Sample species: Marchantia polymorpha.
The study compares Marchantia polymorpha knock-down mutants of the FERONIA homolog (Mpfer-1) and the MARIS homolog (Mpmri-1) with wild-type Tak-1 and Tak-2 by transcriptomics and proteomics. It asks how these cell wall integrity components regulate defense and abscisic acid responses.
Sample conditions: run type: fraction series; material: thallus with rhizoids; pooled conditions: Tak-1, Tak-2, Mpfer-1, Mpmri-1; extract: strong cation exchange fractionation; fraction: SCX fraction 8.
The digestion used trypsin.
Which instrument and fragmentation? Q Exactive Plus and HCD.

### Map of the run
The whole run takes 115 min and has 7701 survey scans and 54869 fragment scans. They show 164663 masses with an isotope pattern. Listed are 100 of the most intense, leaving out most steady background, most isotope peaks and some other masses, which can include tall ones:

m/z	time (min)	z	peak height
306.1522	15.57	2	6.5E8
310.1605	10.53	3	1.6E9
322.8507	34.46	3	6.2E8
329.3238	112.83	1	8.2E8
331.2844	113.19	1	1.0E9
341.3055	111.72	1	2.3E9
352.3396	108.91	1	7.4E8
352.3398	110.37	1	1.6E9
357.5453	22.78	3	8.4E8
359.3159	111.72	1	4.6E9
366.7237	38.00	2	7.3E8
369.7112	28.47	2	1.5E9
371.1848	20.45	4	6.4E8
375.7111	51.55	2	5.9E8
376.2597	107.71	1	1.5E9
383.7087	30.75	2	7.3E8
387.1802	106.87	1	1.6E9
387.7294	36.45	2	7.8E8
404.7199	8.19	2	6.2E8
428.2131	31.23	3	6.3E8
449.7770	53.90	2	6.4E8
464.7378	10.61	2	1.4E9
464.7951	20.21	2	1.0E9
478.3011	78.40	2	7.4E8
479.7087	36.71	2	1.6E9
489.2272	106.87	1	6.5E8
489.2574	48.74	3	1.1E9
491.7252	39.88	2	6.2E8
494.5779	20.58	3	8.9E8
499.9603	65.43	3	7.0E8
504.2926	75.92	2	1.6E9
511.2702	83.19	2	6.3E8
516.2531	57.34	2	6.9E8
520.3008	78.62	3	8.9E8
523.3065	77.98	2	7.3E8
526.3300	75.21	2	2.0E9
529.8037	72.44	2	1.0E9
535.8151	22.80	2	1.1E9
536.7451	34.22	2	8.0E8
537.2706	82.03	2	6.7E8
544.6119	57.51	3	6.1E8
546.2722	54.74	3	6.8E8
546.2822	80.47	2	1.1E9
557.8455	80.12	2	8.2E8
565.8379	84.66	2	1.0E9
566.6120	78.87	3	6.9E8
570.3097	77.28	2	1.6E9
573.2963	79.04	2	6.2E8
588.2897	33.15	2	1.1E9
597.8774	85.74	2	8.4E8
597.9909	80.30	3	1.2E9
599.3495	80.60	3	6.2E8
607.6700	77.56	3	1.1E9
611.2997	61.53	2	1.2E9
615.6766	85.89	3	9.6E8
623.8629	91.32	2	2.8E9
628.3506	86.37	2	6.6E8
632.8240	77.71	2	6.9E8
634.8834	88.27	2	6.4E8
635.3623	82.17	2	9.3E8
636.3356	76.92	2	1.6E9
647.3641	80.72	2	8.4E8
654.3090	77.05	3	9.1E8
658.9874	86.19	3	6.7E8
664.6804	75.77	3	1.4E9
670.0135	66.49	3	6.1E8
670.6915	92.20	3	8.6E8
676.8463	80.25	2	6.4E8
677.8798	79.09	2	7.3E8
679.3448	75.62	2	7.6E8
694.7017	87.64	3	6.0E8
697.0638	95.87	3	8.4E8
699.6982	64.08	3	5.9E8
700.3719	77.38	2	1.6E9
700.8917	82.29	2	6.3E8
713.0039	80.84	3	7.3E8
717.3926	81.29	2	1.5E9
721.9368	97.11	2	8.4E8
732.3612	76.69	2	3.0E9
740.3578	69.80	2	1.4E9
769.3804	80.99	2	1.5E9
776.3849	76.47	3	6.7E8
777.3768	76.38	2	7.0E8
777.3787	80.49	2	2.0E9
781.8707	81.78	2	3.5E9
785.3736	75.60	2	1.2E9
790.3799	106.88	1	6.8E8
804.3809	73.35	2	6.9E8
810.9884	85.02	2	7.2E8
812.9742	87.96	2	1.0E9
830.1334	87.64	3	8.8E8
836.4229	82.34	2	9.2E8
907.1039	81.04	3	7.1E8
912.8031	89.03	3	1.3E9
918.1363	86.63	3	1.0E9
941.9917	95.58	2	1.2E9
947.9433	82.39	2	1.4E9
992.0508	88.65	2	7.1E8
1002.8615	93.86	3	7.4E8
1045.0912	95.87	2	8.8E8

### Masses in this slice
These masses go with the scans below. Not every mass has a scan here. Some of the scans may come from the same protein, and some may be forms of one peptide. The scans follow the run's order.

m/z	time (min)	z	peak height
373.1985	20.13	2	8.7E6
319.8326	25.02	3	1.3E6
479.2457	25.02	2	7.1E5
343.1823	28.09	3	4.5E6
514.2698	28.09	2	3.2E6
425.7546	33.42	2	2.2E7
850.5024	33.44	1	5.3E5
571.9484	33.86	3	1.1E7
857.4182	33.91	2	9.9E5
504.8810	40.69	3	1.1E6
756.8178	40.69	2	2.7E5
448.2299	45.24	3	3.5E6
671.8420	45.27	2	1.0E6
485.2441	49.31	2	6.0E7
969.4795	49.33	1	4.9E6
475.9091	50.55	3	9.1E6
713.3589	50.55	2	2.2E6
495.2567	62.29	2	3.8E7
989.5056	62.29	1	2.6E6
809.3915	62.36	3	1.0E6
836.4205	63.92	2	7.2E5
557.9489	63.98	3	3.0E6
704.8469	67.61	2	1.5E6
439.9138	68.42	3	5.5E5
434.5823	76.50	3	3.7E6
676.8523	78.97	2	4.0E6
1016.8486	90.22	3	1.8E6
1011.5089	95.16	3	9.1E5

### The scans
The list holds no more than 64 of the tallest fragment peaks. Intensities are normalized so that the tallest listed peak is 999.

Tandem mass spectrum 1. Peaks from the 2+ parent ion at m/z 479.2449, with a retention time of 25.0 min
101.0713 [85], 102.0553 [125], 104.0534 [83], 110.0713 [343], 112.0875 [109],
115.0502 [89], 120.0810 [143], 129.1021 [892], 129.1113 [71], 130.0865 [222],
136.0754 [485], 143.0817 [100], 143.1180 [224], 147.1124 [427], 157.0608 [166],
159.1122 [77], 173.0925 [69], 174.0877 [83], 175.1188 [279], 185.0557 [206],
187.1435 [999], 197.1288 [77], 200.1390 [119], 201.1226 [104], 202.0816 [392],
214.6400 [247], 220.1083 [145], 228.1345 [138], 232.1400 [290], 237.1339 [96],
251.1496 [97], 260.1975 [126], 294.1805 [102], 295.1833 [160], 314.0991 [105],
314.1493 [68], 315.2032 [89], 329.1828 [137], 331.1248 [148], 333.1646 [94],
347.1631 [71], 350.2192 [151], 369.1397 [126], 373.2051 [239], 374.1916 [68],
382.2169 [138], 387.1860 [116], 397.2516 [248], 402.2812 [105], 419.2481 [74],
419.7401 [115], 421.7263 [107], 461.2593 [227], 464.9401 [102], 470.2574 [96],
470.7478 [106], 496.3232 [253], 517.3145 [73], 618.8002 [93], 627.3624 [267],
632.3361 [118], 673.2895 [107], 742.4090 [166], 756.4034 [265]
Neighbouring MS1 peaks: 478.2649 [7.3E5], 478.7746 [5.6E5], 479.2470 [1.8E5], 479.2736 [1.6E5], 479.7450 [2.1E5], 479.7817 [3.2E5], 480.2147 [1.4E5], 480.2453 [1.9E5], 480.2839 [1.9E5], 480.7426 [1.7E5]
Peptide call: SNEMVHLK [confident]
Source protein: Superkiller viralicidic activity 2-like 2 (AXG93_949s1040, A0A176VYM8)
Annotation: [(147.11, "y1 +K"), (260.20, "y2 +L"), (397.25, "y3 +H"), (496.32, "y4 +V"), (627.36, "y5 +M"), (756.40, "y6 +E"), (202.08, "b2 +SN"), (331.12, "b3 +E"), (129.10, "y1-H2O"), (130.09, "y1-NH3"), (185.06, "b2-NH3"), (314.10, "b3-NH3"), (174.09, "a2"), (350.22, "int. VHL"), (102.06, "E immonium"), (104.05, "M immonium"), (110.07, "H immonium")]

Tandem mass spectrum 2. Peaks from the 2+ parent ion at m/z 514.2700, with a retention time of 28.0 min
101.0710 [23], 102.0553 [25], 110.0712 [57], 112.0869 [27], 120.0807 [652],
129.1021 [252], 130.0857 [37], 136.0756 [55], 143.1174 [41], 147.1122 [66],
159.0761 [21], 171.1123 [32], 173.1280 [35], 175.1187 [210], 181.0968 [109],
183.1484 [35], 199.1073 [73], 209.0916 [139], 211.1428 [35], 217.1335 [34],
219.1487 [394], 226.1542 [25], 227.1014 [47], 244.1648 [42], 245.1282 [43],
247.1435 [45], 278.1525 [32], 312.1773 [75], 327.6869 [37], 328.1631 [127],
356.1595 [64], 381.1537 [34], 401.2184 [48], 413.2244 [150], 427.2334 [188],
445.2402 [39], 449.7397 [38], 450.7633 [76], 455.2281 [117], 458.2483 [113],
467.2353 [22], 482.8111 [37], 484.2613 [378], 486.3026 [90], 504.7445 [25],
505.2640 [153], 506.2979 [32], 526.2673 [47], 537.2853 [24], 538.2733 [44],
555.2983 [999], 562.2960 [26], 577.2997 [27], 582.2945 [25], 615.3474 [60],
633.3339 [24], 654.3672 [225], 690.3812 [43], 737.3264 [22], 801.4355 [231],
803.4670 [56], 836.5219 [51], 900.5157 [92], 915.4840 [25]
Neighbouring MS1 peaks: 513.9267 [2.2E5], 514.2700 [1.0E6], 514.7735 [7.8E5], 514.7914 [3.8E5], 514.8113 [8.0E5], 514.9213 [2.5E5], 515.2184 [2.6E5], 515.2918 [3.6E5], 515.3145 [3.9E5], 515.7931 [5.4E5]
Peptide call: EPFVAATHR [confident]
Source protein: Purple acid phosphatase (Mp_7g10860, A0AAF6BY87)
Annotation: [(175.12, "y1 +R"), (312.18, "y2 +H"), (413.22, "y3 +T"), (484.26, "y4 +A"), (555.30, "y5 +A"), (278.15, "y5++"), (654.37, "y6 +V"), (327.69, "y6++"), (801.44, "y7 +F"), (401.22, "y7++"), (227.10, "b2 +EP"), (467.24, "y4-NH3"), (537.29, "y5-H2O"), (538.27, "y5-NH3"), (209.09, "b2-H2O"), (356.16, "b3-H2O"), (455.23, "b4-H2O"), (526.27, "b5-H2O"), (102.06, "a1"), (199.11, "a2"), (505.26, "precursor-H2O++"), (143.12, "int. VA-CO"), (171.11, "int. VA"), (217.13, "int. PF-CO"), (219.15, "int. FV-CO"), (245.13, "int. PF"), (247.14, "int. FV"), (110.07, "H immonium"), (112.09, "R-NH3 immonium"), (120.08, "F immonium")]

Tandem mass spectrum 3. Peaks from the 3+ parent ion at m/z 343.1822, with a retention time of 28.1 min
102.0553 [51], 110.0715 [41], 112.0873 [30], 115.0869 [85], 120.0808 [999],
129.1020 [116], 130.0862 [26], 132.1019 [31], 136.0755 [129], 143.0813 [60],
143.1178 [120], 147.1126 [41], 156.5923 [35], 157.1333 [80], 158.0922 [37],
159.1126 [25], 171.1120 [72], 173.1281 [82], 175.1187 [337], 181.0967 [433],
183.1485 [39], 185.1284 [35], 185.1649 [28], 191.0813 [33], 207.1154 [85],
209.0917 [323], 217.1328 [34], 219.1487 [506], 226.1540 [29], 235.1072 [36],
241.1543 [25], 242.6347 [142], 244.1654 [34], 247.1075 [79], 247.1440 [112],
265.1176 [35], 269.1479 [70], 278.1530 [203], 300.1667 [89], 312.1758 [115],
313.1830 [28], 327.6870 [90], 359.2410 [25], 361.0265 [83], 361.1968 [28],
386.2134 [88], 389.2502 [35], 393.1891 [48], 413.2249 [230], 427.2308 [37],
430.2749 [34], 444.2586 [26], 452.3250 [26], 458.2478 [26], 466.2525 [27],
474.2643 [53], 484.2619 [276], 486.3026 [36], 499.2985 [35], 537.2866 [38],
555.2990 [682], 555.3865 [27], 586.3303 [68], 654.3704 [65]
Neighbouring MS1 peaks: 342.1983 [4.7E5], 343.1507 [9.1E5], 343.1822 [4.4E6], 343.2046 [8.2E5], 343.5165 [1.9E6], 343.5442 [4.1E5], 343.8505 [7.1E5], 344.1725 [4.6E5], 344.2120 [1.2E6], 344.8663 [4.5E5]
Same neutral mass as scan 2, in a different charge state and at about the same time. Recurring here: that scan's y1, y2, y3, y4, y5, y5++, y6 and y6++.
Peptide call: EPFVAATHR [confident]
Source protein: Purple acid phosphatase (Mp_7g10860, A0AAF6BY87)
Annotation: [(175.12, "y1 +R"), (312.18, "y2 +H"), (156.59, "y2++"), (413.22, "y3 +T"), (207.12, "y3++"), (484.26, "y4 +A"), (242.63, "y4++"), (555.30, "y5 +A"), (278.15, "y5++"), (654.37, "y6 +V"), (327.69, "y6++"), (300.17, "y8+++ +PF"), (158.09, "y1-NH3"), (466.25, "y4-H2O"), (537.29, "y5-H2O"), (269.15, "y5-H2O++"), (209.09, "b2-H2O"), (102.06, "a1"), (115.09, "int. AA-CO"), (143.08, "int. AA"), (143.12, "int. VA-CO"), (171.11, "int. VA"), (219.15, "int. FV-CO"), (247.14, "int. FV"), (110.07, "H immonium"), (112.09, "R-NH3 immonium"), (120.08, "F immonium")]

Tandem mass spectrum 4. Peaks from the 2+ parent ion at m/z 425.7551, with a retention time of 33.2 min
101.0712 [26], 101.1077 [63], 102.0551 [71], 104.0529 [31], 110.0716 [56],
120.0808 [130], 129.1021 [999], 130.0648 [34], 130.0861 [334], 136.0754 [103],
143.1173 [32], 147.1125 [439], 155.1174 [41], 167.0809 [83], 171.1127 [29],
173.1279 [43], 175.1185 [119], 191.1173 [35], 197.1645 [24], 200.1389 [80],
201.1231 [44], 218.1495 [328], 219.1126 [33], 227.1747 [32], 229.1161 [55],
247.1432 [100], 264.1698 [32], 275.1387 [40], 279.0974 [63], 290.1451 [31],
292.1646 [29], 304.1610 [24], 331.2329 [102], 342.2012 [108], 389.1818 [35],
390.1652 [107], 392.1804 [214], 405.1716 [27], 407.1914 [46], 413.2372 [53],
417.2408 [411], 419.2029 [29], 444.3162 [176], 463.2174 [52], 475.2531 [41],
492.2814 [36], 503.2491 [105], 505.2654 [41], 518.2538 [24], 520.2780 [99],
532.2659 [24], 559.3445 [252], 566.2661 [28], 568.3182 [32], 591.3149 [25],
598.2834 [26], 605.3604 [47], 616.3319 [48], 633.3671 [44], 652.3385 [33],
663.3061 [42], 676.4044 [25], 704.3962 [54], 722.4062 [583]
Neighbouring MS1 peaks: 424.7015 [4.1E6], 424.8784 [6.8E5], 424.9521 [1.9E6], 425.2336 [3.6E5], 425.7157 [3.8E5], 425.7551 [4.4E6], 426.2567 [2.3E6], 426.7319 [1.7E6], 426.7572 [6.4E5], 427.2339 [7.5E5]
Peptide call: KYDLLAK [confident]
Source protein: Purple acid phosphatase (Mp_7g10860, A0AAF6BY87)
Annotation: [(147.11, "y1 +K"), (218.15, "y2 +A"), (331.23, "y3 +L"), (444.32, "y4 +L"), (559.34, "y5 +D"), (722.41, "y6 +Y"), (292.16, "b2 +KY"), (407.19, "b3 +D"), (520.28, "b4 +L"), (704.40, "b6 +LA"), (129.10, "y1-H2O"), (130.09, "y1-NH3"), (200.14, "y2-H2O"), (201.12, "y2-NH3"), (275.14, "b2-NH3"), (389.18, "b3-H2O"), (390.17, "b3-NH3"), (503.25, "b4-NH3"), (616.33, "b5-NH3"), (101.11, "a1"), (264.17, "a2"), (492.28, "a4"), (676.40, "a6"), (417.24, "precursor-NH3++"), (227.17, "int. LL"), (229.12, "int. DL"), (279.10, "int. YD"), (342.20, "int. DLL"), (392.18, "int. YDL"), (413.24, "int. DLLA"), (505.27, "int. YDLL"), (136.08, "Y immonium")]

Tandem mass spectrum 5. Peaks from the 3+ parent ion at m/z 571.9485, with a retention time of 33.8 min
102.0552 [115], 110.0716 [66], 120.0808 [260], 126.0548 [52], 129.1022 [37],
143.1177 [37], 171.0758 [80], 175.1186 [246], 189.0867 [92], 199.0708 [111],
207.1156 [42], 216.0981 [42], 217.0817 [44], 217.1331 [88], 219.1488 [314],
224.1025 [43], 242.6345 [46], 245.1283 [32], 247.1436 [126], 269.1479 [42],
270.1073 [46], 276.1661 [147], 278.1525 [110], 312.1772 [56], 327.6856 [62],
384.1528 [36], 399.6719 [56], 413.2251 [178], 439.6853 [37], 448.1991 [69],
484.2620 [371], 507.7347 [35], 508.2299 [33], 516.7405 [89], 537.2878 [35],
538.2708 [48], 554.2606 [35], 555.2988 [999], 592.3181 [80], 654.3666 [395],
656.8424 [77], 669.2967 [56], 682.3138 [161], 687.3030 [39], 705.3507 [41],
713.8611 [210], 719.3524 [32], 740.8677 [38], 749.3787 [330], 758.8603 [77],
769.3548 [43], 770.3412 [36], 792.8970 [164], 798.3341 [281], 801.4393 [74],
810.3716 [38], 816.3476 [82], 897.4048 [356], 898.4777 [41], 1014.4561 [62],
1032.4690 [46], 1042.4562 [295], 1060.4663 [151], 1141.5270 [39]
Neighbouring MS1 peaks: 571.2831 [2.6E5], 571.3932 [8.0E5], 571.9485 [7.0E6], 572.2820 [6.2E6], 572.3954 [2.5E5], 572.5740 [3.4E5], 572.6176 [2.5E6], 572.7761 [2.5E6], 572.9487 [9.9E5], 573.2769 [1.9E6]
Against scan 2, this peptide measures about 686.30 Da heavier. Shared peaks include that scan's y2, y3, y4, y5, y5++, y6, y6++ and y7.
Peptide call: ESANEREPFVAATHR [confident]
Source protein: Purple acid phosphatase (Mp_7g10860, A0AAF6BY87)
Annotation: [(175.12, "y1 +R"), (312.18, "y2 +H"), (413.23, "y3 +T"), (207.12, "y3++"), (484.26, "y4 +A"), (242.63, "y4++"), (555.30, "y5 +A"), (278.15, "y5++"), (654.37, "y6 +V"), (327.69, "y6++"), (801.44, "y7 +F"), (592.32, "y10++ +REP"), (656.84, "y11++ +E"), (713.86, "y12++ +N"), (749.38, "y13++ +A"), (792.90, "y14++ +S"), (217.08, "b2 +ES"), (687.30, "b6"), (816.35, "b7 +E"), (1060.47, "b9 +PF"), (537.29, "y5-H2O"), (538.27, "y5-NH3"), (269.15, "y5-H2O++"), (705.35, "y12-NH3++"), (740.87, "y13-NH3++"), (199.07, "b2-H2O"), (270.11, "b3-H2O"), (384.15, "b4-H2O"), (669.30, "b6-H2O"), (798.33, "b7-H2O"), (399.67, "b7-H2O++"), (448.20, "b8-H2O++"), (1042.46, "b9-H2O"), (1141.53, "b10-H2O"), (102.06, "a1"), (189.09, "a2"), (1032.47, "a9"), (217.13, "int. PF-CO"), (219.15, "int. FV-CO"), (245.13, "int. PF"), (247.14, "int. FV"), (110.07, "H immonium"), (120.08, "F immonium")]

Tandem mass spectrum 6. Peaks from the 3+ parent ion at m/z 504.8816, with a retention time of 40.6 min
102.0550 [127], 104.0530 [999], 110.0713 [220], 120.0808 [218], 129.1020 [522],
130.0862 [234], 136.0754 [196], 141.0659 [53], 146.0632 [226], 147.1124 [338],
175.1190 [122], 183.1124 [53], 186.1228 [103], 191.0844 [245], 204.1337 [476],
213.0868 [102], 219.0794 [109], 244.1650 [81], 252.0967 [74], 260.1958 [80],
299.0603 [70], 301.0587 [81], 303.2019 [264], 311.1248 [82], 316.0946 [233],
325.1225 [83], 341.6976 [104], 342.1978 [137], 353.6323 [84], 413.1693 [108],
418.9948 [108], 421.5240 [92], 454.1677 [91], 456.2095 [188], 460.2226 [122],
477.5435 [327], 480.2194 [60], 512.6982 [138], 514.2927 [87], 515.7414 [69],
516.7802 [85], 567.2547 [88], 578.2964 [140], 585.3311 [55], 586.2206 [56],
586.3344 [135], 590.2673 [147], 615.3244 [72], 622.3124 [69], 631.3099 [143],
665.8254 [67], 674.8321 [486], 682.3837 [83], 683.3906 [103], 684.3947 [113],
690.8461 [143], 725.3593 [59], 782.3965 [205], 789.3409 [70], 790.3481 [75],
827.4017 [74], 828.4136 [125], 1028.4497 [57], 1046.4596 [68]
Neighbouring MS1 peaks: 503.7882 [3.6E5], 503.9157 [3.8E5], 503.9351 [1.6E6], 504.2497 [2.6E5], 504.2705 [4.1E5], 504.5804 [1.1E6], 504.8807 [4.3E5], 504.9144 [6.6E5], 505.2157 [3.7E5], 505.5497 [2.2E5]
Peptide call: EGM(+15.99)MEHGFGNM(+15.99)LK [confident]
Source protein: Altered inheritance of mitochondria protein 24, mitochondrial (Mp_4g15130, A0AAF6BA37)
Annotation: [(147.11, "y1 +K"), (260.20, "y2 +L"), (578.30, "y5 +GNM(+15.99)"), (725.36, "y6 +F"), (782.40, "y7 +G"), (460.22, "y8++ +H"), (590.27, "y10++ +ME"), (129.10, "y1-H2O"), (130.09, "y1-NH3"), (515.74, "y9-H2O++"), (316.09, "b3-H2O"), (102.06, "a1"), (104.05, "M immonium"), (110.07, "H immonium"), (120.08, "F immonium")]

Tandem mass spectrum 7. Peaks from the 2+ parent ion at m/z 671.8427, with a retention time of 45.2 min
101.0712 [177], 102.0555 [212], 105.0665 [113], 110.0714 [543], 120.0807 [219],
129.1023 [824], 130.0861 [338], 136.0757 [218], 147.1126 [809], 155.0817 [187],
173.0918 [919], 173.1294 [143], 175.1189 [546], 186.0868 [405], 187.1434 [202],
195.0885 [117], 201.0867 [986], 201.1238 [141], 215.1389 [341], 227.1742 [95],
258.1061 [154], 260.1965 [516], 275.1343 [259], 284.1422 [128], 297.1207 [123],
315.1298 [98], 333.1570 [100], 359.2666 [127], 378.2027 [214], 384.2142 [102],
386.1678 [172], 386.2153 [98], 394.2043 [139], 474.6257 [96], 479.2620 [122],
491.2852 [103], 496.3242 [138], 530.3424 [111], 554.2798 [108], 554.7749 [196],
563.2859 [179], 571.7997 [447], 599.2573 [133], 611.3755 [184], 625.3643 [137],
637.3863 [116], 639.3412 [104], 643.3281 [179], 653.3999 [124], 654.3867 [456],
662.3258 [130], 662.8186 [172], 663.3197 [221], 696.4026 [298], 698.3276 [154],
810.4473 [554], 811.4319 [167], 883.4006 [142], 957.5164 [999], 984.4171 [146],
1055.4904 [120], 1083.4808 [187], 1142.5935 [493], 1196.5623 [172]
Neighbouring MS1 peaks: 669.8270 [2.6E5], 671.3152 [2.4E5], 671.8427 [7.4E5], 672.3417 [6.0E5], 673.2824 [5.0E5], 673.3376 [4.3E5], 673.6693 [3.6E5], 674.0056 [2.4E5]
Peptide call: AEGQFNAEHVLK [confident]
Source protein: Superkiller viralicidic activity 2-like 2 (AXG93_949s1040, A0A176VYM8)
Annotation: [(147.11, "y1 +K"), (260.20, "y2 +L"), (359.27, "y3 +V"), (496.32, "y4 +H"), (625.36, "y5 +E"), (696.40, "y6 +A"), (810.45, "y7 +N"), (957.52, "y8 +F"), (479.26, "y8++"), (1142.59, "y10 +GQ"), (571.80, "y10++"), (201.09, "b2 +AE"), (258.11, "b3 +G"), (386.17, "b4 +Q"), (984.42, "b9"), (1083.48, "b10 +V"), (1196.56, "b11 +L"), (129.10, "y1-H2O"), (130.09, "y1-NH3"), (563.29, "y10-NH3++"), (173.09, "a2"), (1055.49, "a10"), (663.32, "precursor-NH3++"), (186.09, "int. GQ"), (297.12, "int. EGQ-H2O"), (315.13, "int. EGQ"), (333.16, "int. GQF"), (101.07, "Q immonium"), (102.06, "E immonium"), (110.07, "H immonium"), (120.08, "F immonium")]

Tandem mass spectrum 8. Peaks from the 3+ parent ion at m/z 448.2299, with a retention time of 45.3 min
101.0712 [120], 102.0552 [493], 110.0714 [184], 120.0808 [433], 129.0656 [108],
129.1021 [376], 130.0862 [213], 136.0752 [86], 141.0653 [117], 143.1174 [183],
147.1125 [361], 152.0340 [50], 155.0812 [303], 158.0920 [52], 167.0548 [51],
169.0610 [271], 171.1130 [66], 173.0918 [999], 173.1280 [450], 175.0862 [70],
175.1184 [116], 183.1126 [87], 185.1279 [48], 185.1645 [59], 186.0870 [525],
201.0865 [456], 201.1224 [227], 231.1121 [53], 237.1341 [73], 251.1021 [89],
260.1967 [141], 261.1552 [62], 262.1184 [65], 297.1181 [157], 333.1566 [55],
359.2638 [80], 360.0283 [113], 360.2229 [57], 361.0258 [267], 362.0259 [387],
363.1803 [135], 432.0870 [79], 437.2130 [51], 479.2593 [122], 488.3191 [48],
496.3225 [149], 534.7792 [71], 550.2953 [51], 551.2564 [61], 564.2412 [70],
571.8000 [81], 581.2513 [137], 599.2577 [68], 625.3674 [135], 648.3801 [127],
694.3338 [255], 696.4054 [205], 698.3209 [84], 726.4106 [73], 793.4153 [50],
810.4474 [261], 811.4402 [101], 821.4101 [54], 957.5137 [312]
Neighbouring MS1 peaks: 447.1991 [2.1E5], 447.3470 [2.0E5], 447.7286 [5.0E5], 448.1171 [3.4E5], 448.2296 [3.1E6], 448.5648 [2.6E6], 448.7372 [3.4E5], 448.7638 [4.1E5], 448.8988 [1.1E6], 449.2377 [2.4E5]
The same neutral mass as scan 7, at another charge and at about the same time. Shared peaks include that scan's y3, y4, y5, y6, y7, y8, y8++ and y10++.
Peptide call: AEGQFNAEHVLK [confident]
Source protein: Superkiller viralicidic activity 2-like 2 (AXG93_949s1040, A0A176VYM8)
Annotation: [(147.11, "y1 +K"), (260.20, "y2 +L"), (359.26, "y3 +V"), (496.32, "y4 +H"), (625.37, "y5 +E"), (696.41, "y6 +A"), (810.45, "y7 +N"), (957.51, "y8 +F"), (479.26, "y8++"), (571.80, "y10++ +GQ"), (201.09, "b2 +AE"), (129.10, "y1-H2O"), (130.09, "y1-NH3"), (793.42, "y7-NH3"), (534.78, "y9-NH3++"), (173.09, "a2"), (333.16, "int. GQF"), (437.21, "int. AEHV"), (101.07, "Q immonium"), (102.06, "E immonium"), (110.07, "H immonium"), (120.08, "F immonium")]

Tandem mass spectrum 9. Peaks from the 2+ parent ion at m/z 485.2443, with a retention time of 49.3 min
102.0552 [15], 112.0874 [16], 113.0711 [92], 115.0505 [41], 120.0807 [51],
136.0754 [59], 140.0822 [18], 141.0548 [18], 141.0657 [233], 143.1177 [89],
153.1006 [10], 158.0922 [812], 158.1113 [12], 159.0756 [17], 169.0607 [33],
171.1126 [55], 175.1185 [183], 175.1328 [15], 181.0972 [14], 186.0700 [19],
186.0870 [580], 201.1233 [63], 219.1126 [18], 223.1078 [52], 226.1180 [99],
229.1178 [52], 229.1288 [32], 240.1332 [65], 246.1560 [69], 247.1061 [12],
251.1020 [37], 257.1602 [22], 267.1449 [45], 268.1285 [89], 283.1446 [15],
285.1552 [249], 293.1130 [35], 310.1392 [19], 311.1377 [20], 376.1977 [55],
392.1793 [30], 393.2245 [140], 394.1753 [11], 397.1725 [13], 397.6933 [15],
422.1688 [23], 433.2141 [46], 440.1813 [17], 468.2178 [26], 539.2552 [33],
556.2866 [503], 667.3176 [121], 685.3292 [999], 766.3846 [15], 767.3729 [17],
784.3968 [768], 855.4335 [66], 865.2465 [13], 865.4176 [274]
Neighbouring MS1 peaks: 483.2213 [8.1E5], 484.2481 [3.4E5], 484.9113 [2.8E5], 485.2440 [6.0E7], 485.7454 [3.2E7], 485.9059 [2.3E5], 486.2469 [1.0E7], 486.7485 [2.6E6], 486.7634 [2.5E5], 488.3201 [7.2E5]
Peptide call: NAVEYFAR [confident]
Source protein: Purple acid phosphatase (Mp_7g10860, A0AAF6BY87)
Annotation: [(175.12, "y1 +R"), (246.16, "y2 +A"), (393.22, "y3 +F"), (556.29, "y4 +Y"), (685.33, "y5 +E"), (784.40, "y6 +V"), (855.43, "y7 +A"), (186.09, "b2 +NA"), (285.16, "b3 +V"), (229.13, "y2-NH3"), (376.20, "y3-NH3"), (539.26, "y4-NH3"), (667.32, "y5-H2O"), (766.38, "y6-H2O"), (767.37, "y6-NH3"), (169.06, "b2-NH3"), (267.14, "b3-H2O"), (268.13, "b3-NH3"), (397.17, "b4-NH3"), (158.09, "a2"), (257.16, "a3"), (143.12, "int. AV-CO"), (171.11, "int. AV"), (201.12, "int. VE-CO"), (219.11, "int. FA"), (229.12, "int. VE"), (283.14, "int. YF-CO"), (293.11, "int. EY"), (311.14, "int. YF"), (392.18, "int. VEY"), (422.17, "int. EYF-H2O"), (440.18, "int. EYF"), (102.06, "E immonium"), (112.09, "R-NH3 immonium"), (120.08, "F immonium"), (136.08, "Y immonium")]

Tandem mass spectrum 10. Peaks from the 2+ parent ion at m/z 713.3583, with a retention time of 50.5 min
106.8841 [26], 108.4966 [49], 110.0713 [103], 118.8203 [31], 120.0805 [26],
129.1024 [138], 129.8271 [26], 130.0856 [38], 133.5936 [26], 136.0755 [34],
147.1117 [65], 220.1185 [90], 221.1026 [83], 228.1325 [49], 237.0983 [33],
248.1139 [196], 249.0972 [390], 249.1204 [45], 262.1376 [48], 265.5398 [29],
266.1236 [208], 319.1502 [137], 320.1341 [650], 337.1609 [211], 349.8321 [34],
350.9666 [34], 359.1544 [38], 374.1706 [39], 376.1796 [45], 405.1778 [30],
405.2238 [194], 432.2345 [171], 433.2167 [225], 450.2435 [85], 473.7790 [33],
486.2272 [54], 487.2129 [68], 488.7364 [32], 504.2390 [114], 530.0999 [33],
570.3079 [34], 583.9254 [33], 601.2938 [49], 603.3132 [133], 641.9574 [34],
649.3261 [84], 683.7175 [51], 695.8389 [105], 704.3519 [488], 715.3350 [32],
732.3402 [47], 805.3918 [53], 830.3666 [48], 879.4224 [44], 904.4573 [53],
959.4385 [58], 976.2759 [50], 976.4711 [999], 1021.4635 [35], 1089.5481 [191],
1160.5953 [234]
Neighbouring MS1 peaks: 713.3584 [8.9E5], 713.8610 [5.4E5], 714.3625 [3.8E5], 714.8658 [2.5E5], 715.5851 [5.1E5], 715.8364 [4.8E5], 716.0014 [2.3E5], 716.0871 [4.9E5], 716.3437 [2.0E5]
Peptide call: QHALPFEVQNDK [confident]
Source protein: Altered inheritance of mitochondria protein 24, mitochondrial (Mp_4g15130, A0AAF6BA37)
Annotation: [(147.11, "y1 +K"), (262.14, "y2 +D"), (376.18, "y3 +N"), (504.24, "y4 +Q"), (603.31, "y5 +V"), (732.34, "y6 +E"), (879.42, "y7 +F"), (976.47, "y8 +P"), (488.74, "y8++"), (1089.55, "y9 +L"), (1160.60, "y10 +A"), (649.33, "y11++ +H"), (266.12, "b2 +QH"), (337.16, "b3 +A"), (450.24, "b4 +L"), (129.10, "y1-H2O"), (130.09, "y1-NH3"), (359.15, "y3-NH3"), (486.23, "y4-H2O"), (487.21, "y4-NH3"), (959.44, "y8-NH3"), (248.11, "b2-H2O"), (249.10, "b2-NH3"), (319.15, "b3-H2O"), (320.13, "b3-NH3"), (432.23, "b4-H2O"), (433.22, "b4-NH3"), (805.39, "b7-H2O"), (904.46, "b8-H2O"), (704.35, "precursor-H2O++"), (228.13, "int. VQ"), (374.17, "int. PFE"), (601.29, "int. PFEVQ"), (715.34, "int. PFEVQN"), (110.07, "H immonium"), (120.08, "F immonium")]

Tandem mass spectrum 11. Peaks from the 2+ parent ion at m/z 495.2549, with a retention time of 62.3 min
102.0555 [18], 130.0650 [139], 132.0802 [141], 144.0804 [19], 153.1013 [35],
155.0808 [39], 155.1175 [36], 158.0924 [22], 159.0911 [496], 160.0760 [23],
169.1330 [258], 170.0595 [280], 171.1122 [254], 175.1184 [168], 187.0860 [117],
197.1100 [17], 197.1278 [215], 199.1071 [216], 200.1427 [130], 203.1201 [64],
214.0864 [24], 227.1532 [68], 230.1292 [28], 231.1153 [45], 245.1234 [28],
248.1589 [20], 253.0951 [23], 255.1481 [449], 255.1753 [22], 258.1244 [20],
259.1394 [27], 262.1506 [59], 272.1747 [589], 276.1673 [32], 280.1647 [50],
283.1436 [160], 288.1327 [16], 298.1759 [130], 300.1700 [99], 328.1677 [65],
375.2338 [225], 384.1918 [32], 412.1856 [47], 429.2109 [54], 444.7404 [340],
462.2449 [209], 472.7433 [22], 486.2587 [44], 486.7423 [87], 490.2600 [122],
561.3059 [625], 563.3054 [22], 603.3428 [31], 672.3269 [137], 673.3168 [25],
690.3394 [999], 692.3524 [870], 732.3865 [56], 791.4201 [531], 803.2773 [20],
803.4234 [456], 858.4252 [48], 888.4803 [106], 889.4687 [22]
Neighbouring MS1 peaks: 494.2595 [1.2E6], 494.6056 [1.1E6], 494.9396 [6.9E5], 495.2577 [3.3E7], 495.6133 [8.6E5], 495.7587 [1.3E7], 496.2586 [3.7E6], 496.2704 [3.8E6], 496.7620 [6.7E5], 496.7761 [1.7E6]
Peptide call: WLEADLSR [confident]
Source protein: Purple acid phosphatase (Mp_7g10860, A0AAF6BY87)
Annotation: [(175.12, "y1 +R"), (262.15, "y2 +S"), (375.23, "y3 +L"), (490.26, "y4 +D"), (690.34, "y6 +EA"), (803.42, "y7 +L"), (300.17, "b2 +WL"), (429.21, "b3 +E"), (158.09, "y1-NH3"), (245.12, "y2-NH3"), (672.33, "y6-H2O"), (673.32, "y6-NH3"), (272.17, "a2"), (486.74, "precursor-NH3++"), (102.06, "E immonium"), (159.09, "W immonium")]
Probable second peptide in the scan: TPVMVWTR, 2+, precursor 495.27. Ions: b2 199.11, y2 276.17, b3 298.18, y3 462.24, y5 692.35, y6 791.42

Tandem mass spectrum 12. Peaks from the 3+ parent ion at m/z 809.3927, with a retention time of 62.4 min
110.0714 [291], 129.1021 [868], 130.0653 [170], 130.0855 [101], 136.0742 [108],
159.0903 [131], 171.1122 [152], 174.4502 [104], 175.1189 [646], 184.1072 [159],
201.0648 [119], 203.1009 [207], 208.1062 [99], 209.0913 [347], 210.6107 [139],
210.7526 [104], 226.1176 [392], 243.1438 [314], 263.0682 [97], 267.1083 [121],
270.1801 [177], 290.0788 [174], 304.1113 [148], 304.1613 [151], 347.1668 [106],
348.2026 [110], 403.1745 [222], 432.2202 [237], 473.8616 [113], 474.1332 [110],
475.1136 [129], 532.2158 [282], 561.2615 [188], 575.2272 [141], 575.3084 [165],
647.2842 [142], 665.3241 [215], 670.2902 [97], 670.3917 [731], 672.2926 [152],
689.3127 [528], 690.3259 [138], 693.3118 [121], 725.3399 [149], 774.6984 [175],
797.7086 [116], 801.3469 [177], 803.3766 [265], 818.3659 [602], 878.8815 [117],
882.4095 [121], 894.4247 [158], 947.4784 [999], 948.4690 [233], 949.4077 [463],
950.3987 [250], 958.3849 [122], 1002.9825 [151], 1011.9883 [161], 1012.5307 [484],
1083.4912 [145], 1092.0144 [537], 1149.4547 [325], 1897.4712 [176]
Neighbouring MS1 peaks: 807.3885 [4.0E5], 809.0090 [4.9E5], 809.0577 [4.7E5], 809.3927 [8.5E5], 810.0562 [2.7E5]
Peptide call: NKC(+57.02)EPYNGLEAHGDAVPVGIER at M+1 [probable]
Source protein: NAD(+) diphosphatase (AXG93_4537s1070, A0A176VQ82)
Annotation: [(175.12, "y1 +R"), (304.16, "y2 +E"), (670.39, "y6"), (1012.53, "y10"), (575.31, "y11++ +H"), (947.48, "y18++"), (1011.99, "y19++ +E"), (1092.01, "y20++ +C(+57.02)"), (243.14, "b2 +NK"), (403.17, "b3 +C(+57.02)"), (532.22, "b4 +E"), (1002.98, "y19-H2O++"), (1083.49, "y20-NH3++"), (226.12, "b2-NH3"), (803.38, "precursor-NH3+++"), (270.18, "int. VGI"), (110.07, "H immonium"), (136.07, "Y immonium")]

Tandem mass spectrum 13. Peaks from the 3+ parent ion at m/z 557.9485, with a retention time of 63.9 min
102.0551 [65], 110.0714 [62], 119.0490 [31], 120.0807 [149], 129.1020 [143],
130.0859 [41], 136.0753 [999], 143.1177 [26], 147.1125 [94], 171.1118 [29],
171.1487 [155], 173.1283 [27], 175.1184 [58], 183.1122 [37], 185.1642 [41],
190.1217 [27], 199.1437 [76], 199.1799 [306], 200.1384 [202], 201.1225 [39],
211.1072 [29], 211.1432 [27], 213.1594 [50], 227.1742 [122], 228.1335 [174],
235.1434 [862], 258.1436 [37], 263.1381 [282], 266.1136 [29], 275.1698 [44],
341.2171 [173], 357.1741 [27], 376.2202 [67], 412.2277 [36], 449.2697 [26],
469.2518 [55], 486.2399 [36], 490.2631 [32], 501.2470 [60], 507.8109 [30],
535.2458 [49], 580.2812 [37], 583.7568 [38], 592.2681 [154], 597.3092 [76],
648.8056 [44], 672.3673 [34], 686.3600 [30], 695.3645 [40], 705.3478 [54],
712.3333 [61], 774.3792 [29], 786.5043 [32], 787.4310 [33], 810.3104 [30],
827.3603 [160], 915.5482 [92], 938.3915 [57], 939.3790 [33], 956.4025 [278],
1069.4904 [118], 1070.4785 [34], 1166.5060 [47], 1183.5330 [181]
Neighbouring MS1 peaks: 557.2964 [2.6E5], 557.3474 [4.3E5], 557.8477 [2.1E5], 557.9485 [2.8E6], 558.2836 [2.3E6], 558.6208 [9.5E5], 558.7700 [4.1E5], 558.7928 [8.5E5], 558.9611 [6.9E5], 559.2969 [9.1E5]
Peptide call: YVLINIEDDQGHQK [confident]
Source protein: NAD(+) diphosphatase (AXG93_4537s1070, A0A176VQ82)
Annotation: [(147.11, "y1 +K"), (275.17, "y2 +Q"), (412.23, "y3 +H"), (469.25, "y4 +G"), (597.31, "y5 +Q"), (712.33, "y6 +D"), (827.36, "y7 +D"), (956.40, "y8 +E"), (1069.49, "y9 +I"), (535.25, "y9++"), (1183.53, "y10 +N"), (592.27, "y10++"), (648.81, "y11++ +I"), (705.35, "y12++ +L"), (263.14, "b2 +YV"), (376.22, "b3 +L"), (129.10, "y1-H2O"), (130.09, "y1-NH3"), (258.14, "y2-NH3"), (580.28, "y5-NH3"), (938.39, "y8-H2O"), (939.38, "y8-NH3"), (1166.51, "y10-NH3"), (583.76, "y10-NH3++"), (235.14, "a2"), (185.16, "int. VL-CO"), (199.18, "int. LI-CO"), (200.14, "int. IN-CO"), (213.16, "int. VL"), (227.17, "int. LI"), (228.13, "int. IN"), (341.22, "int. LIN"), (357.17, "int. NIE"), (102.06, "E immonium"), (110.07, "H immonium"), (136.08, "Y immonium")]

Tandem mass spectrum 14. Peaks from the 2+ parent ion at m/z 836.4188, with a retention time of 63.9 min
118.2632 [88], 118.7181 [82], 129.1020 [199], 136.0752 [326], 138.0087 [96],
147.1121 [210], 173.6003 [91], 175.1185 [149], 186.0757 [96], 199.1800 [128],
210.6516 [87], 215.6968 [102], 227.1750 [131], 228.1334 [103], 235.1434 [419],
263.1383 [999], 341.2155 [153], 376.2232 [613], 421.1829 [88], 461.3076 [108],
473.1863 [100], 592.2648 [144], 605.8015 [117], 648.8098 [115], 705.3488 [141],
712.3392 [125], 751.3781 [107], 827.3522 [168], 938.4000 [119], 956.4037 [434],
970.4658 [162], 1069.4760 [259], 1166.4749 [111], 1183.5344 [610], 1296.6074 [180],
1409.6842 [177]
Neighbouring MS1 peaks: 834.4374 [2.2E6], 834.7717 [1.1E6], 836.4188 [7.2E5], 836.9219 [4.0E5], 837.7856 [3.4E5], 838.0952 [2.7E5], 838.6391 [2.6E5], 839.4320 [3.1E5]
Same neutral mass as scan 13, at another charge and at about the same time. Recurring here: scan 13's y6, y7, y8, y9, y10, y10++, y11++ and y12++.
Peptide call: YVLINIEDDQGHQK [confident]
Source protein: NAD(+) diphosphatase (AXG93_4537s1070, A0A176VQ82)
Annotation: [(147.11, "y1 +K"), (712.34, "y6"), (827.35, "y7 +D"), (956.40, "y8 +E"), (1069.48, "y9 +I"), (1183.53, "y10 +N"), (592.26, "y10++"), (1296.61, "y11 +I"), (648.81, "y11++"), (1409.68, "y12 +L"), (705.35, "y12++"), (263.14, "b2 +YV"), (376.22, "b3 +L"), (129.10, "y1-H2O"), (938.40, "y8-H2O"), (235.14, "a2"), (199.18, "int. LI-CO"), (227.18, "int. LI"), (228.13, "int. IN"), (341.22, "int. LIN"), (473.19, "int. IEDD"), (136.08, "Y immonium")]

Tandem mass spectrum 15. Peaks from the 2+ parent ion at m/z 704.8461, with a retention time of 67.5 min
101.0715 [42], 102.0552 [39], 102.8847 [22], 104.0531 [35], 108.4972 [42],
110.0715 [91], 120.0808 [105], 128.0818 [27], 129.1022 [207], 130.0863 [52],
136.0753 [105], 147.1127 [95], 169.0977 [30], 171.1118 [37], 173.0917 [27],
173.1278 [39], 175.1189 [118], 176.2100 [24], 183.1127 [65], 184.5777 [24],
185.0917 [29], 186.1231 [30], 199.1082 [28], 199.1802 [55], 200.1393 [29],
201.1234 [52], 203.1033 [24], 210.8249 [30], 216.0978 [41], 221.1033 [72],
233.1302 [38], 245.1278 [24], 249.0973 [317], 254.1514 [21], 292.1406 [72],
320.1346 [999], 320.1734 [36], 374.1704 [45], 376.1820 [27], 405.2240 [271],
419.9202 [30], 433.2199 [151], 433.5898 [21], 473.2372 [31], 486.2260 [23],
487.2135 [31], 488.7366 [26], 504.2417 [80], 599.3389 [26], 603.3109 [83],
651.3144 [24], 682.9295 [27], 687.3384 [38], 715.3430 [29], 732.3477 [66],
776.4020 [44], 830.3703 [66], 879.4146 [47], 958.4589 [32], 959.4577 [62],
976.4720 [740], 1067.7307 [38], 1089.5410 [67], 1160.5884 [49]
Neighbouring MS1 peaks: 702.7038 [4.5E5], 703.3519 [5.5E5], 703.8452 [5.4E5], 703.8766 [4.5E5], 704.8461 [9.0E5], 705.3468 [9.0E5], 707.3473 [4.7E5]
Relative to scan 10, the neutral mass is about 17.02 Da lighter. Recurring here: that scan's y4, y5, y6, y7, y8, y8++, y9 and y10. Shifted by that mass: scan 10's b2 to 249.10, b3 to 320.13, b4 to 433.22.
Peptide call: (-17.03)-QHALPFEVQNDK [confident]
Source protein: Altered inheritance of mitochondria protein 24, mitochondrial (Mp_4g15130, A0AAF6BA37)
Annotation: [(147.11, "y1 +K"), (376.18, "y3 +ND"), (504.24, "y4 +Q"), (603.31, "y5 +V"), (732.35, "y6 +E"), (879.41, "y7 +F"), (976.47, "y8 +P"), (488.74, "y8++"), (1089.54, "y9 +L"), (1160.59, "y10 +A"), (249.10, "b2 +(-17.03)-QH"), (320.13, "b3 +A"), (433.22, "b4 +L"), (129.10, "y1-H2O"), (130.09, "y1-NH3"), (486.23, "y4-H2O"), (487.21, "y4-NH3"), (958.46, "y8-H2O"), (959.46, "y8-NH3"), (221.10, "a2"), (292.14, "a3"), (405.22, "a4"), (245.13, "int. PF"), (374.17, "int. PFE"), (473.24, "int. PFEV"), (715.34, "int. PFEVQN"), (101.07, "Q immonium"), (102.06, "E immonium"), (110.07, "H immonium"), (120.08, "F immonium")]

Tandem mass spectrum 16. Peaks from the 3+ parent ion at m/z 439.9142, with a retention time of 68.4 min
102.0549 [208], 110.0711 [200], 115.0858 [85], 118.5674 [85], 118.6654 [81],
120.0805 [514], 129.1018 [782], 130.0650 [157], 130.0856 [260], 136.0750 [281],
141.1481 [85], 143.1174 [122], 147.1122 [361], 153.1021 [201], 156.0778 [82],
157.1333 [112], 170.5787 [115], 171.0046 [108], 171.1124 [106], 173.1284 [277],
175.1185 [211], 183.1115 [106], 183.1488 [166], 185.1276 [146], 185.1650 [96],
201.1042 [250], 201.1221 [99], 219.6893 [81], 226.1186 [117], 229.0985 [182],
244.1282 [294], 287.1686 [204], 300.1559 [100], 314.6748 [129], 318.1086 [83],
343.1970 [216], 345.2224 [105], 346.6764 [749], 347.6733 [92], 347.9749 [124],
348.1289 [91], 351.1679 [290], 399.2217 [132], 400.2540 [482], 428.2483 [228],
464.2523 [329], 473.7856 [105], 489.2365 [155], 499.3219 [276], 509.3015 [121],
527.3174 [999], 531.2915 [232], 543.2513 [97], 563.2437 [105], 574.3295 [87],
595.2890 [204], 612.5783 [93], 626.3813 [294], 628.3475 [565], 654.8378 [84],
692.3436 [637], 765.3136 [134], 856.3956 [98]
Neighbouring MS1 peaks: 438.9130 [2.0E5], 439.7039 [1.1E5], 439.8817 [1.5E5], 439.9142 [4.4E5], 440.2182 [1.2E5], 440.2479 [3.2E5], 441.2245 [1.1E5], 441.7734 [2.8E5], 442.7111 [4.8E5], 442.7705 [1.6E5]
Peptide call: KDALVVPMIGM(+15.99)K [confident]
Source protein: NAD(+) diphosphatase (AXG93_4537s1070, A0A176VQ82)
Annotation: [(147.11, "y1 +K"), (351.17, "y3 +GM(+15.99)"), (464.25, "y4 +I"), (595.29, "y5 +M"), (692.34, "y6 +P"), (346.68, "y6++"), (244.13, "b2 +KD"), (428.25, "b4 +AL"), (527.32, "b5 +V"), (626.38, "b6 +V"), (129.10, "y1-H2O"), (130.09, "y1-NH3"), (531.29, "y5-CH4SO"), (628.35, "y6-CH4SO"), (314.67, "y6-CH4SO++"), (226.12, "b2-H2O"), (509.30, "b5-H2O"), (287.17, "a3"), (400.25, "a4"), (499.32, "a5"), (300.16, "int. DAL"), (399.22, "int. DALV")]

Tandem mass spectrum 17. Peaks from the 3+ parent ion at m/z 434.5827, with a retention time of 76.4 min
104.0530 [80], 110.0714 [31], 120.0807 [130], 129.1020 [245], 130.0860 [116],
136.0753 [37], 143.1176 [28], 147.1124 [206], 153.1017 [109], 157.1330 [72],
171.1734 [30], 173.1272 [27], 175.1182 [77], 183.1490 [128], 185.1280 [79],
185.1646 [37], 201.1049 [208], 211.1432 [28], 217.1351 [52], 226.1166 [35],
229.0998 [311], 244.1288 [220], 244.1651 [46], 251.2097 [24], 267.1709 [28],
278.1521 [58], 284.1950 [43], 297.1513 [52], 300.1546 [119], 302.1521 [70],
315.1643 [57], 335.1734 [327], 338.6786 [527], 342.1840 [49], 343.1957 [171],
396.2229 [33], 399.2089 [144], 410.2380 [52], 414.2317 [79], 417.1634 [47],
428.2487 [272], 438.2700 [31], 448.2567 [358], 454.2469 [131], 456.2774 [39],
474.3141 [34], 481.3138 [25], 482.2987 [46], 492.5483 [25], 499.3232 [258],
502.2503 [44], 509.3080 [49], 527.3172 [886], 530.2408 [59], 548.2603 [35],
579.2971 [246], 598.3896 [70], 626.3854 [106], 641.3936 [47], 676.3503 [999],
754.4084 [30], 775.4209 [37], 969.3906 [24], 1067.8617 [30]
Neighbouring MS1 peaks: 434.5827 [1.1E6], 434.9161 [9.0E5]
Relative to scan 16, this peptide measures about 15.99 Da lighter. The peaks in common include that scan's b2, b4, b5, b6 and y1. Shifted by that mass, divided by the ion's charge: that scan's y3 to 335.17, y4 to 448.26, y5 to 579.30, y6 to 676.35, y6++ to 338.68.
Peptide call: KDALVVPMIGMK [confident]
Source protein: NAD(+) diphosphatase (AXG93_4537s1070, A0A176VQ82)
Annotation: [(147.11, "y1 +K"), (278.15, "y2 +M"), (335.17, "y3 +G"), (448.26, "y4 +I"), (579.30, "y5 +M"), (676.35, "y6 +P"), (338.68, "y6++"), (775.42, "y7 +V"), (244.13, "b2 +KD"), (315.16, "b3 +A"), (428.25, "b4 +L"), (527.32, "b5 +V"), (626.39, "b6 +V"), (129.10, "y1-H2O"), (130.09, "y1-NH3"), (226.12, "b2-H2O"), (297.15, "b3-H2O"), (410.24, "b4-H2O"), (509.31, "b5-H2O"), (499.32, "a5"), (598.39, "a6"), (157.13, "int. AL-CO"), (185.13, "int. AL"), (201.10, "int. PM-CO"), (229.10, "int. PM"), (284.20, "int. ALV"), (300.15, "int. DAL"), (302.15, "int. MIG"), (342.18, "int. PMI"), (530.24, "int. PMIGM"), (104.05, "M immonium")]

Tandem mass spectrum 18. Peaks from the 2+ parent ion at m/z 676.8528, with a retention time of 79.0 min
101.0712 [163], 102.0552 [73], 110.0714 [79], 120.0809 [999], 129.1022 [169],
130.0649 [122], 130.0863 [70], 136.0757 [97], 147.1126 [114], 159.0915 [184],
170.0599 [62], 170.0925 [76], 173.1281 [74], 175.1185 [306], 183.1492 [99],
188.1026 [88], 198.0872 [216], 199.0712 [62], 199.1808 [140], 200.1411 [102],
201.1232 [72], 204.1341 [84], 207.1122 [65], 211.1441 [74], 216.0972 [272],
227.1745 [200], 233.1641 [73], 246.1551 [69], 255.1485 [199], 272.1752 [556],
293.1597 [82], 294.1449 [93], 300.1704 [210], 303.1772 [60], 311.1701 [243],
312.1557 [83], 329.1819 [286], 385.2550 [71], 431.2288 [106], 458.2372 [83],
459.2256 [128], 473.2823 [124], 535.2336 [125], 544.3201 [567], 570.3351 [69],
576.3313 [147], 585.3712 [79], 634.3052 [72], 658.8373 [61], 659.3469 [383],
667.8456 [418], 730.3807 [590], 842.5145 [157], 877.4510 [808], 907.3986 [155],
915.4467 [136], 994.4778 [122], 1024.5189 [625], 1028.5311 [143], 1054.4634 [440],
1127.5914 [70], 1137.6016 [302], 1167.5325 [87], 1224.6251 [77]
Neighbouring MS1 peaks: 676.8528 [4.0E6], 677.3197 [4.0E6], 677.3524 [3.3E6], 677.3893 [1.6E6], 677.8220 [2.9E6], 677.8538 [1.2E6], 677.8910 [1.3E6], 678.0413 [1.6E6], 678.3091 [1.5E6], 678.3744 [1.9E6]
Peptide call: QSLFFADAGIQR [confident]
Source protein: NAD(+) diphosphatase (AXG93_4537s1070, A0A176VQ82)
Annotation: [(175.12, "y1 +R"), (303.18, "y2 +Q"), (473.28, "y4 +GI"), (544.32, "y5 +A"), (659.35, "y6 +D"), (730.38, "y7 +A"), (877.45, "y8 +F"), (1024.52, "y9 +F"), (1137.60, "y10 +L"), (1224.63, "y11 +S"), (216.10, "b2 +QS"), (329.18, "b3 +L"), (198.09, "b2-H2O"), (199.07, "b2-NH3"), (311.17, "b3-H2O"), (312.16, "b3-NH3"), (458.24, "b4-H2O"), (459.23, "b4-NH3"), (101.07, "a1"), (188.10, "a2"), (667.85, "precursor-H2O++"), (173.13, "int. SL-CO"), (201.12, "int. SL"), (120.08, "F immonium")]
Probable second peptide in the scan: WLFGSEVTDDGK, 2+, precursor 677.32. Ions: y1 147.11, y2 204.13, b2 300.17, y5 535.23, y6 634.31, y9 907.40, y10 1054.46

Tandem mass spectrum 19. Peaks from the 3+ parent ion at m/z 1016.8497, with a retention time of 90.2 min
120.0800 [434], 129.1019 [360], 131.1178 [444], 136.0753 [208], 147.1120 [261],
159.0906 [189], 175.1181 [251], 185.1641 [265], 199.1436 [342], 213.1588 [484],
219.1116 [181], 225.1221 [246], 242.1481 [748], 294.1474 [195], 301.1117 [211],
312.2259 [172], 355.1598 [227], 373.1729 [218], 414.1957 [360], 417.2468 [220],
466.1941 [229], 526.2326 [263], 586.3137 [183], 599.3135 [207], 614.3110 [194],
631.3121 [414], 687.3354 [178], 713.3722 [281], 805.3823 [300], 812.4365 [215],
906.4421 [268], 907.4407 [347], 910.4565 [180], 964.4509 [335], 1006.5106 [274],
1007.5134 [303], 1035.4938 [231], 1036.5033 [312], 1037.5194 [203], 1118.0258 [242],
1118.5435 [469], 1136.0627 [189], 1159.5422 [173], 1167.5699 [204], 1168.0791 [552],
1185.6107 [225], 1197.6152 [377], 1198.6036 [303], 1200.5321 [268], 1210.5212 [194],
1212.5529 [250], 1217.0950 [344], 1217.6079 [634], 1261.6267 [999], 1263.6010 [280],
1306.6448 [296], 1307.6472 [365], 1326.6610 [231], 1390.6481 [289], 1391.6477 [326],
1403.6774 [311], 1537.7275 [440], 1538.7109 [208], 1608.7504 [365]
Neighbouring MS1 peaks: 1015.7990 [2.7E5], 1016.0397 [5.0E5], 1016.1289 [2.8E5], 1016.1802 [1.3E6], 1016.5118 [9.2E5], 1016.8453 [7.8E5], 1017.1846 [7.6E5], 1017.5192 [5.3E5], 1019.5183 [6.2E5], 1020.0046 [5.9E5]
Peptide call: LQGDSIVVNGNDLLAFEPTVSHTITMM(+15.99)K at M+2 [likely]; alternatively LQGDSIVVN(+0.98)GNDLLAFEPTVSHTITMM(+15.99)K at M+1 [unlikely]; alternatively LQGDSIVVNGNDLLAFEPTVSHTITM(+15.99)MK at M+2 [unlikely]
Source protein: Altered inheritance of mitochondria protein 24, mitochondrial (Mp_4g15130, A0AAF6BA37)
Annotation under the best match: [(147.11, "y1 +K"), (294.15, "y2 +M(+15.99)"), (526.23, "y4 +TM"), (964.45, "y8"), (1261.63, "y11 +PTV"), (631.31, "y11++"), (1390.65, "y12 +E"), (1537.73, "y13 +F"), (1608.75, "y14 +A"), (1118.03, "y20++"), (1167.57, "y21++ +V"), (1217.10, "y22++ +V"), (242.15, "b2 +LQ"), (414.20, "b4 +GD"), (614.31, "b6 +SI"), (713.37, "b7 +V"), (812.44, "b8 +V"), (129.10, "y1-H2O"), (1197.62, "y11-CH4SO"), (599.31, "y11-CH4SO++"), (1326.66, "y12-CH4SO"), (225.12, "b2-NH3"), (1307.65, "b13-H2O"), (586.31, "a6"), (301.11, "int. QGD"), (312.23, "int. IVV"), (120.08, "F immonium"), (1168.08, "y21++ isotope"), (1391.65, "y12 isotope")]

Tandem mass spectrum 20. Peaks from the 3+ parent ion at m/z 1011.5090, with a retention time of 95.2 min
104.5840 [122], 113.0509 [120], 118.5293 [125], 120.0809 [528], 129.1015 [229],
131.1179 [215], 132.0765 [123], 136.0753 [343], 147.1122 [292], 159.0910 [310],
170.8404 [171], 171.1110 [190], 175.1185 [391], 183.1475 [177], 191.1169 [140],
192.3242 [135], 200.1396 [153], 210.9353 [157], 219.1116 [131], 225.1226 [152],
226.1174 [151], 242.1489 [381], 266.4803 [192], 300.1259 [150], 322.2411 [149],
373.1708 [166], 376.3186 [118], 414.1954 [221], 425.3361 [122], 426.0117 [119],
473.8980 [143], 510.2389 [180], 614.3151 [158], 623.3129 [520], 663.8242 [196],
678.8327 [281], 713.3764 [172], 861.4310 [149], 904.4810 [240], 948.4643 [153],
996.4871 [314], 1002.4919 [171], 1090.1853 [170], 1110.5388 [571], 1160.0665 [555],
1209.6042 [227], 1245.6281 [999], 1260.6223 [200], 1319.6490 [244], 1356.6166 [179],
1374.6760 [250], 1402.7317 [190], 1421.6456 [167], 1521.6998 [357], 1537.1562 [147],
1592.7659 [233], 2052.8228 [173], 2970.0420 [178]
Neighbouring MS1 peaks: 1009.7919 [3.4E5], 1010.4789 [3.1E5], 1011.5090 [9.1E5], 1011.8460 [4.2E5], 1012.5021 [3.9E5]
Peptide call: LQGDSIVVN(+0.98)GNDLLAFEPTVSHTITMMK at M+1 [likely]; alternatively LQGDSIVVNGN(+0.98)DLLAFEPTVSHTITMMK at M+1 [unlikely]
Source protein: Altered inheritance of mitochondria protein 24, mitochondrial (Mp_4g15130, A0AAF6BA37)
Annotation under the best match: [(147.11, "y1 +K"), (510.24, "y4 +TMM"), (861.43, "y7 +HTI"), (948.46, "y8 +S"), (1245.63, "y11 +PTV"), (623.31, "y11++"), (1374.68, "y12 +E"), (1592.77, "y14 +AF"), (1110.54, "y20++"), (1160.07, "y21++ +V"), (1209.60, "y22++ +V"), (242.15, "b2 +LQ"), (414.20, "b4 +GD"), (614.32, "b6 +SI"), (713.38, "b7 +V"), (129.10, "y1-H2O"), (678.83, "y12-H2O++"), (225.12, "b2-NH3"), (191.12, "int. AF-CO"), (219.11, "int. AF"), (373.17, "int. GDSI"), (120.08, "F immonium")]

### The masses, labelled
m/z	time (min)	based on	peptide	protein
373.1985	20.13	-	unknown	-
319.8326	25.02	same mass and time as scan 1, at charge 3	SNEMVHLK	Superkiller viralicidic activity 2-like 2 (A0A176VYM8)
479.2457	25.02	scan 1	SNEMVHLK	Superkiller viralicidic activity 2-like 2 (A0A176VYM8)
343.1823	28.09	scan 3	EPFVAATHR	Purple acid phosphatase (A0AAF6BY87)
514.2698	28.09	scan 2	EPFVAATHR	Purple acid phosphatase (A0AAF6BY87)
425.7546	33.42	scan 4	KYDLLAK	Purple acid phosphatase (A0AAF6BY87)
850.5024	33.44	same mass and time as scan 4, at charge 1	KYDLLAK	Purple acid phosphatase (A0AAF6BY87)
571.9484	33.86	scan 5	ESANEREPFVAATHR	Purple acid phosphatase (A0AAF6BY87)
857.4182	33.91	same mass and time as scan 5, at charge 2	ESANEREPFVAATHR	Purple acid phosphatase (A0AAF6BY87)
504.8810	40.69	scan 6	EGM(+15.99)MEHGFGNM(+15.99)LK	Altered inheritance of mitochondria protein 24, mitochondrial (A0AAF6BA37)
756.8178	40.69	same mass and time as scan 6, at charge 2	EGM(+15.99)MEHGFGNM(+15.99)LK	Altered inheritance of mitochondria protein 24, mitochondrial (A0AAF6BA37)
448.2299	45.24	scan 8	AEGQFNAEHVLK	Superkiller viralicidic activity 2-like 2 (A0A176VYM8)
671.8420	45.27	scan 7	AEGQFNAEHVLK	Superkiller viralicidic activity 2-like 2 (A0A176VYM8)
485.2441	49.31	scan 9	NAVEYFAR	Purple acid phosphatase (A0AAF6BY87)
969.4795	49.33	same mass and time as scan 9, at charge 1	NAVEYFAR	Purple acid phosphatase (A0AAF6BY87)
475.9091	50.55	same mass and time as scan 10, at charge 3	QHALPFEVQNDK	Altered inheritance of mitochondria protein 24, mitochondrial (A0AAF6BA37)
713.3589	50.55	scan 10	QHALPFEVQNDK	Altered inheritance of mitochondria protein 24, mitochondrial (A0AAF6BA37)
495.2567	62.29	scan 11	WLEADLSR	Purple acid phosphatase (A0AAF6BY87)
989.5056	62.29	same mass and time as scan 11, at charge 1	WLEADLSR	Purple acid phosphatase (A0AAF6BY87)
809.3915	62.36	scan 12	NKC(+57.02)EPYNGLEAHGDAVPVGIER at M+1	NAD(+) diphosphatase (A0A176VQ82)
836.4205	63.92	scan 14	YVLINIEDDQGHQK	NAD(+) diphosphatase (A0A176VQ82)
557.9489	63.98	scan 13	YVLINIEDDQGHQK	NAD(+) diphosphatase (A0A176VQ82)
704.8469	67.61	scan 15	(-17.03)-QHALPFEVQNDK	Altered inheritance of mitochondria protein 24, mitochondrial (A0AAF6BA37)
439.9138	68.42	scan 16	KDALVVPMIGM(+15.99)K	NAD(+) diphosphatase (A0A176VQ82)
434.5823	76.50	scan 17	KDALVVPMIGMK	NAD(+) diphosphatase (A0A176VQ82)
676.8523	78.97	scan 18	QSLFFADAGIQR	NAD(+) diphosphatase (A0A176VQ82)
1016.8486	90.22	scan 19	LQGDSIVVNGNDLLAFEPTVSHTITMM(+15.99)K at M+2 (modification uncertain)	Altered inheritance of mitochondria protein 24, mitochondrial (A0AAF6BA37)
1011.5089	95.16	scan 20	LQGDSIVVN(+0.98)GNDLLAFEPTVSHTITMMK at M+1 (uncertain)	Altered inheritance of mitochondria protein 24, mitochondrial (A0AAF6BA37)

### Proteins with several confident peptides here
- Scans 1, 7 and 8: 2 peptides of Superkiller viralicidic activity 2-like 2 (AXG93_949s1040, A0A176VYM8). These scans cover residues 714-725 and 1064-1071 of its 1188 residues.
- Scans 2, 3, 4, 5, 9 and 11: 5 peptides of Purple acid phosphatase (Mp_7g10860, A0AAF6BY87). These scans cover residues 101-107, 242-256, 299-306 and 339-346 of its 486 residues.
- Scans 6, 10, 15, 19 and 20: 3 peptides of Altered inheritance of mitochondria protein 24, mitochondrial (Mp_4g15130, A0AAF6BA37). These scans cover residues 18-29, 67-79 and 114-141 of its 243 residues.
- Scans 12, 13, 14, 16, 17 and 18: 4 peptides of NAD(+) diphosphatase (AXG93_4537s1070, A0A176VQ82). These scans cover residues 151-162, 180-191, 368-389 and 479-492 of its 577 residues.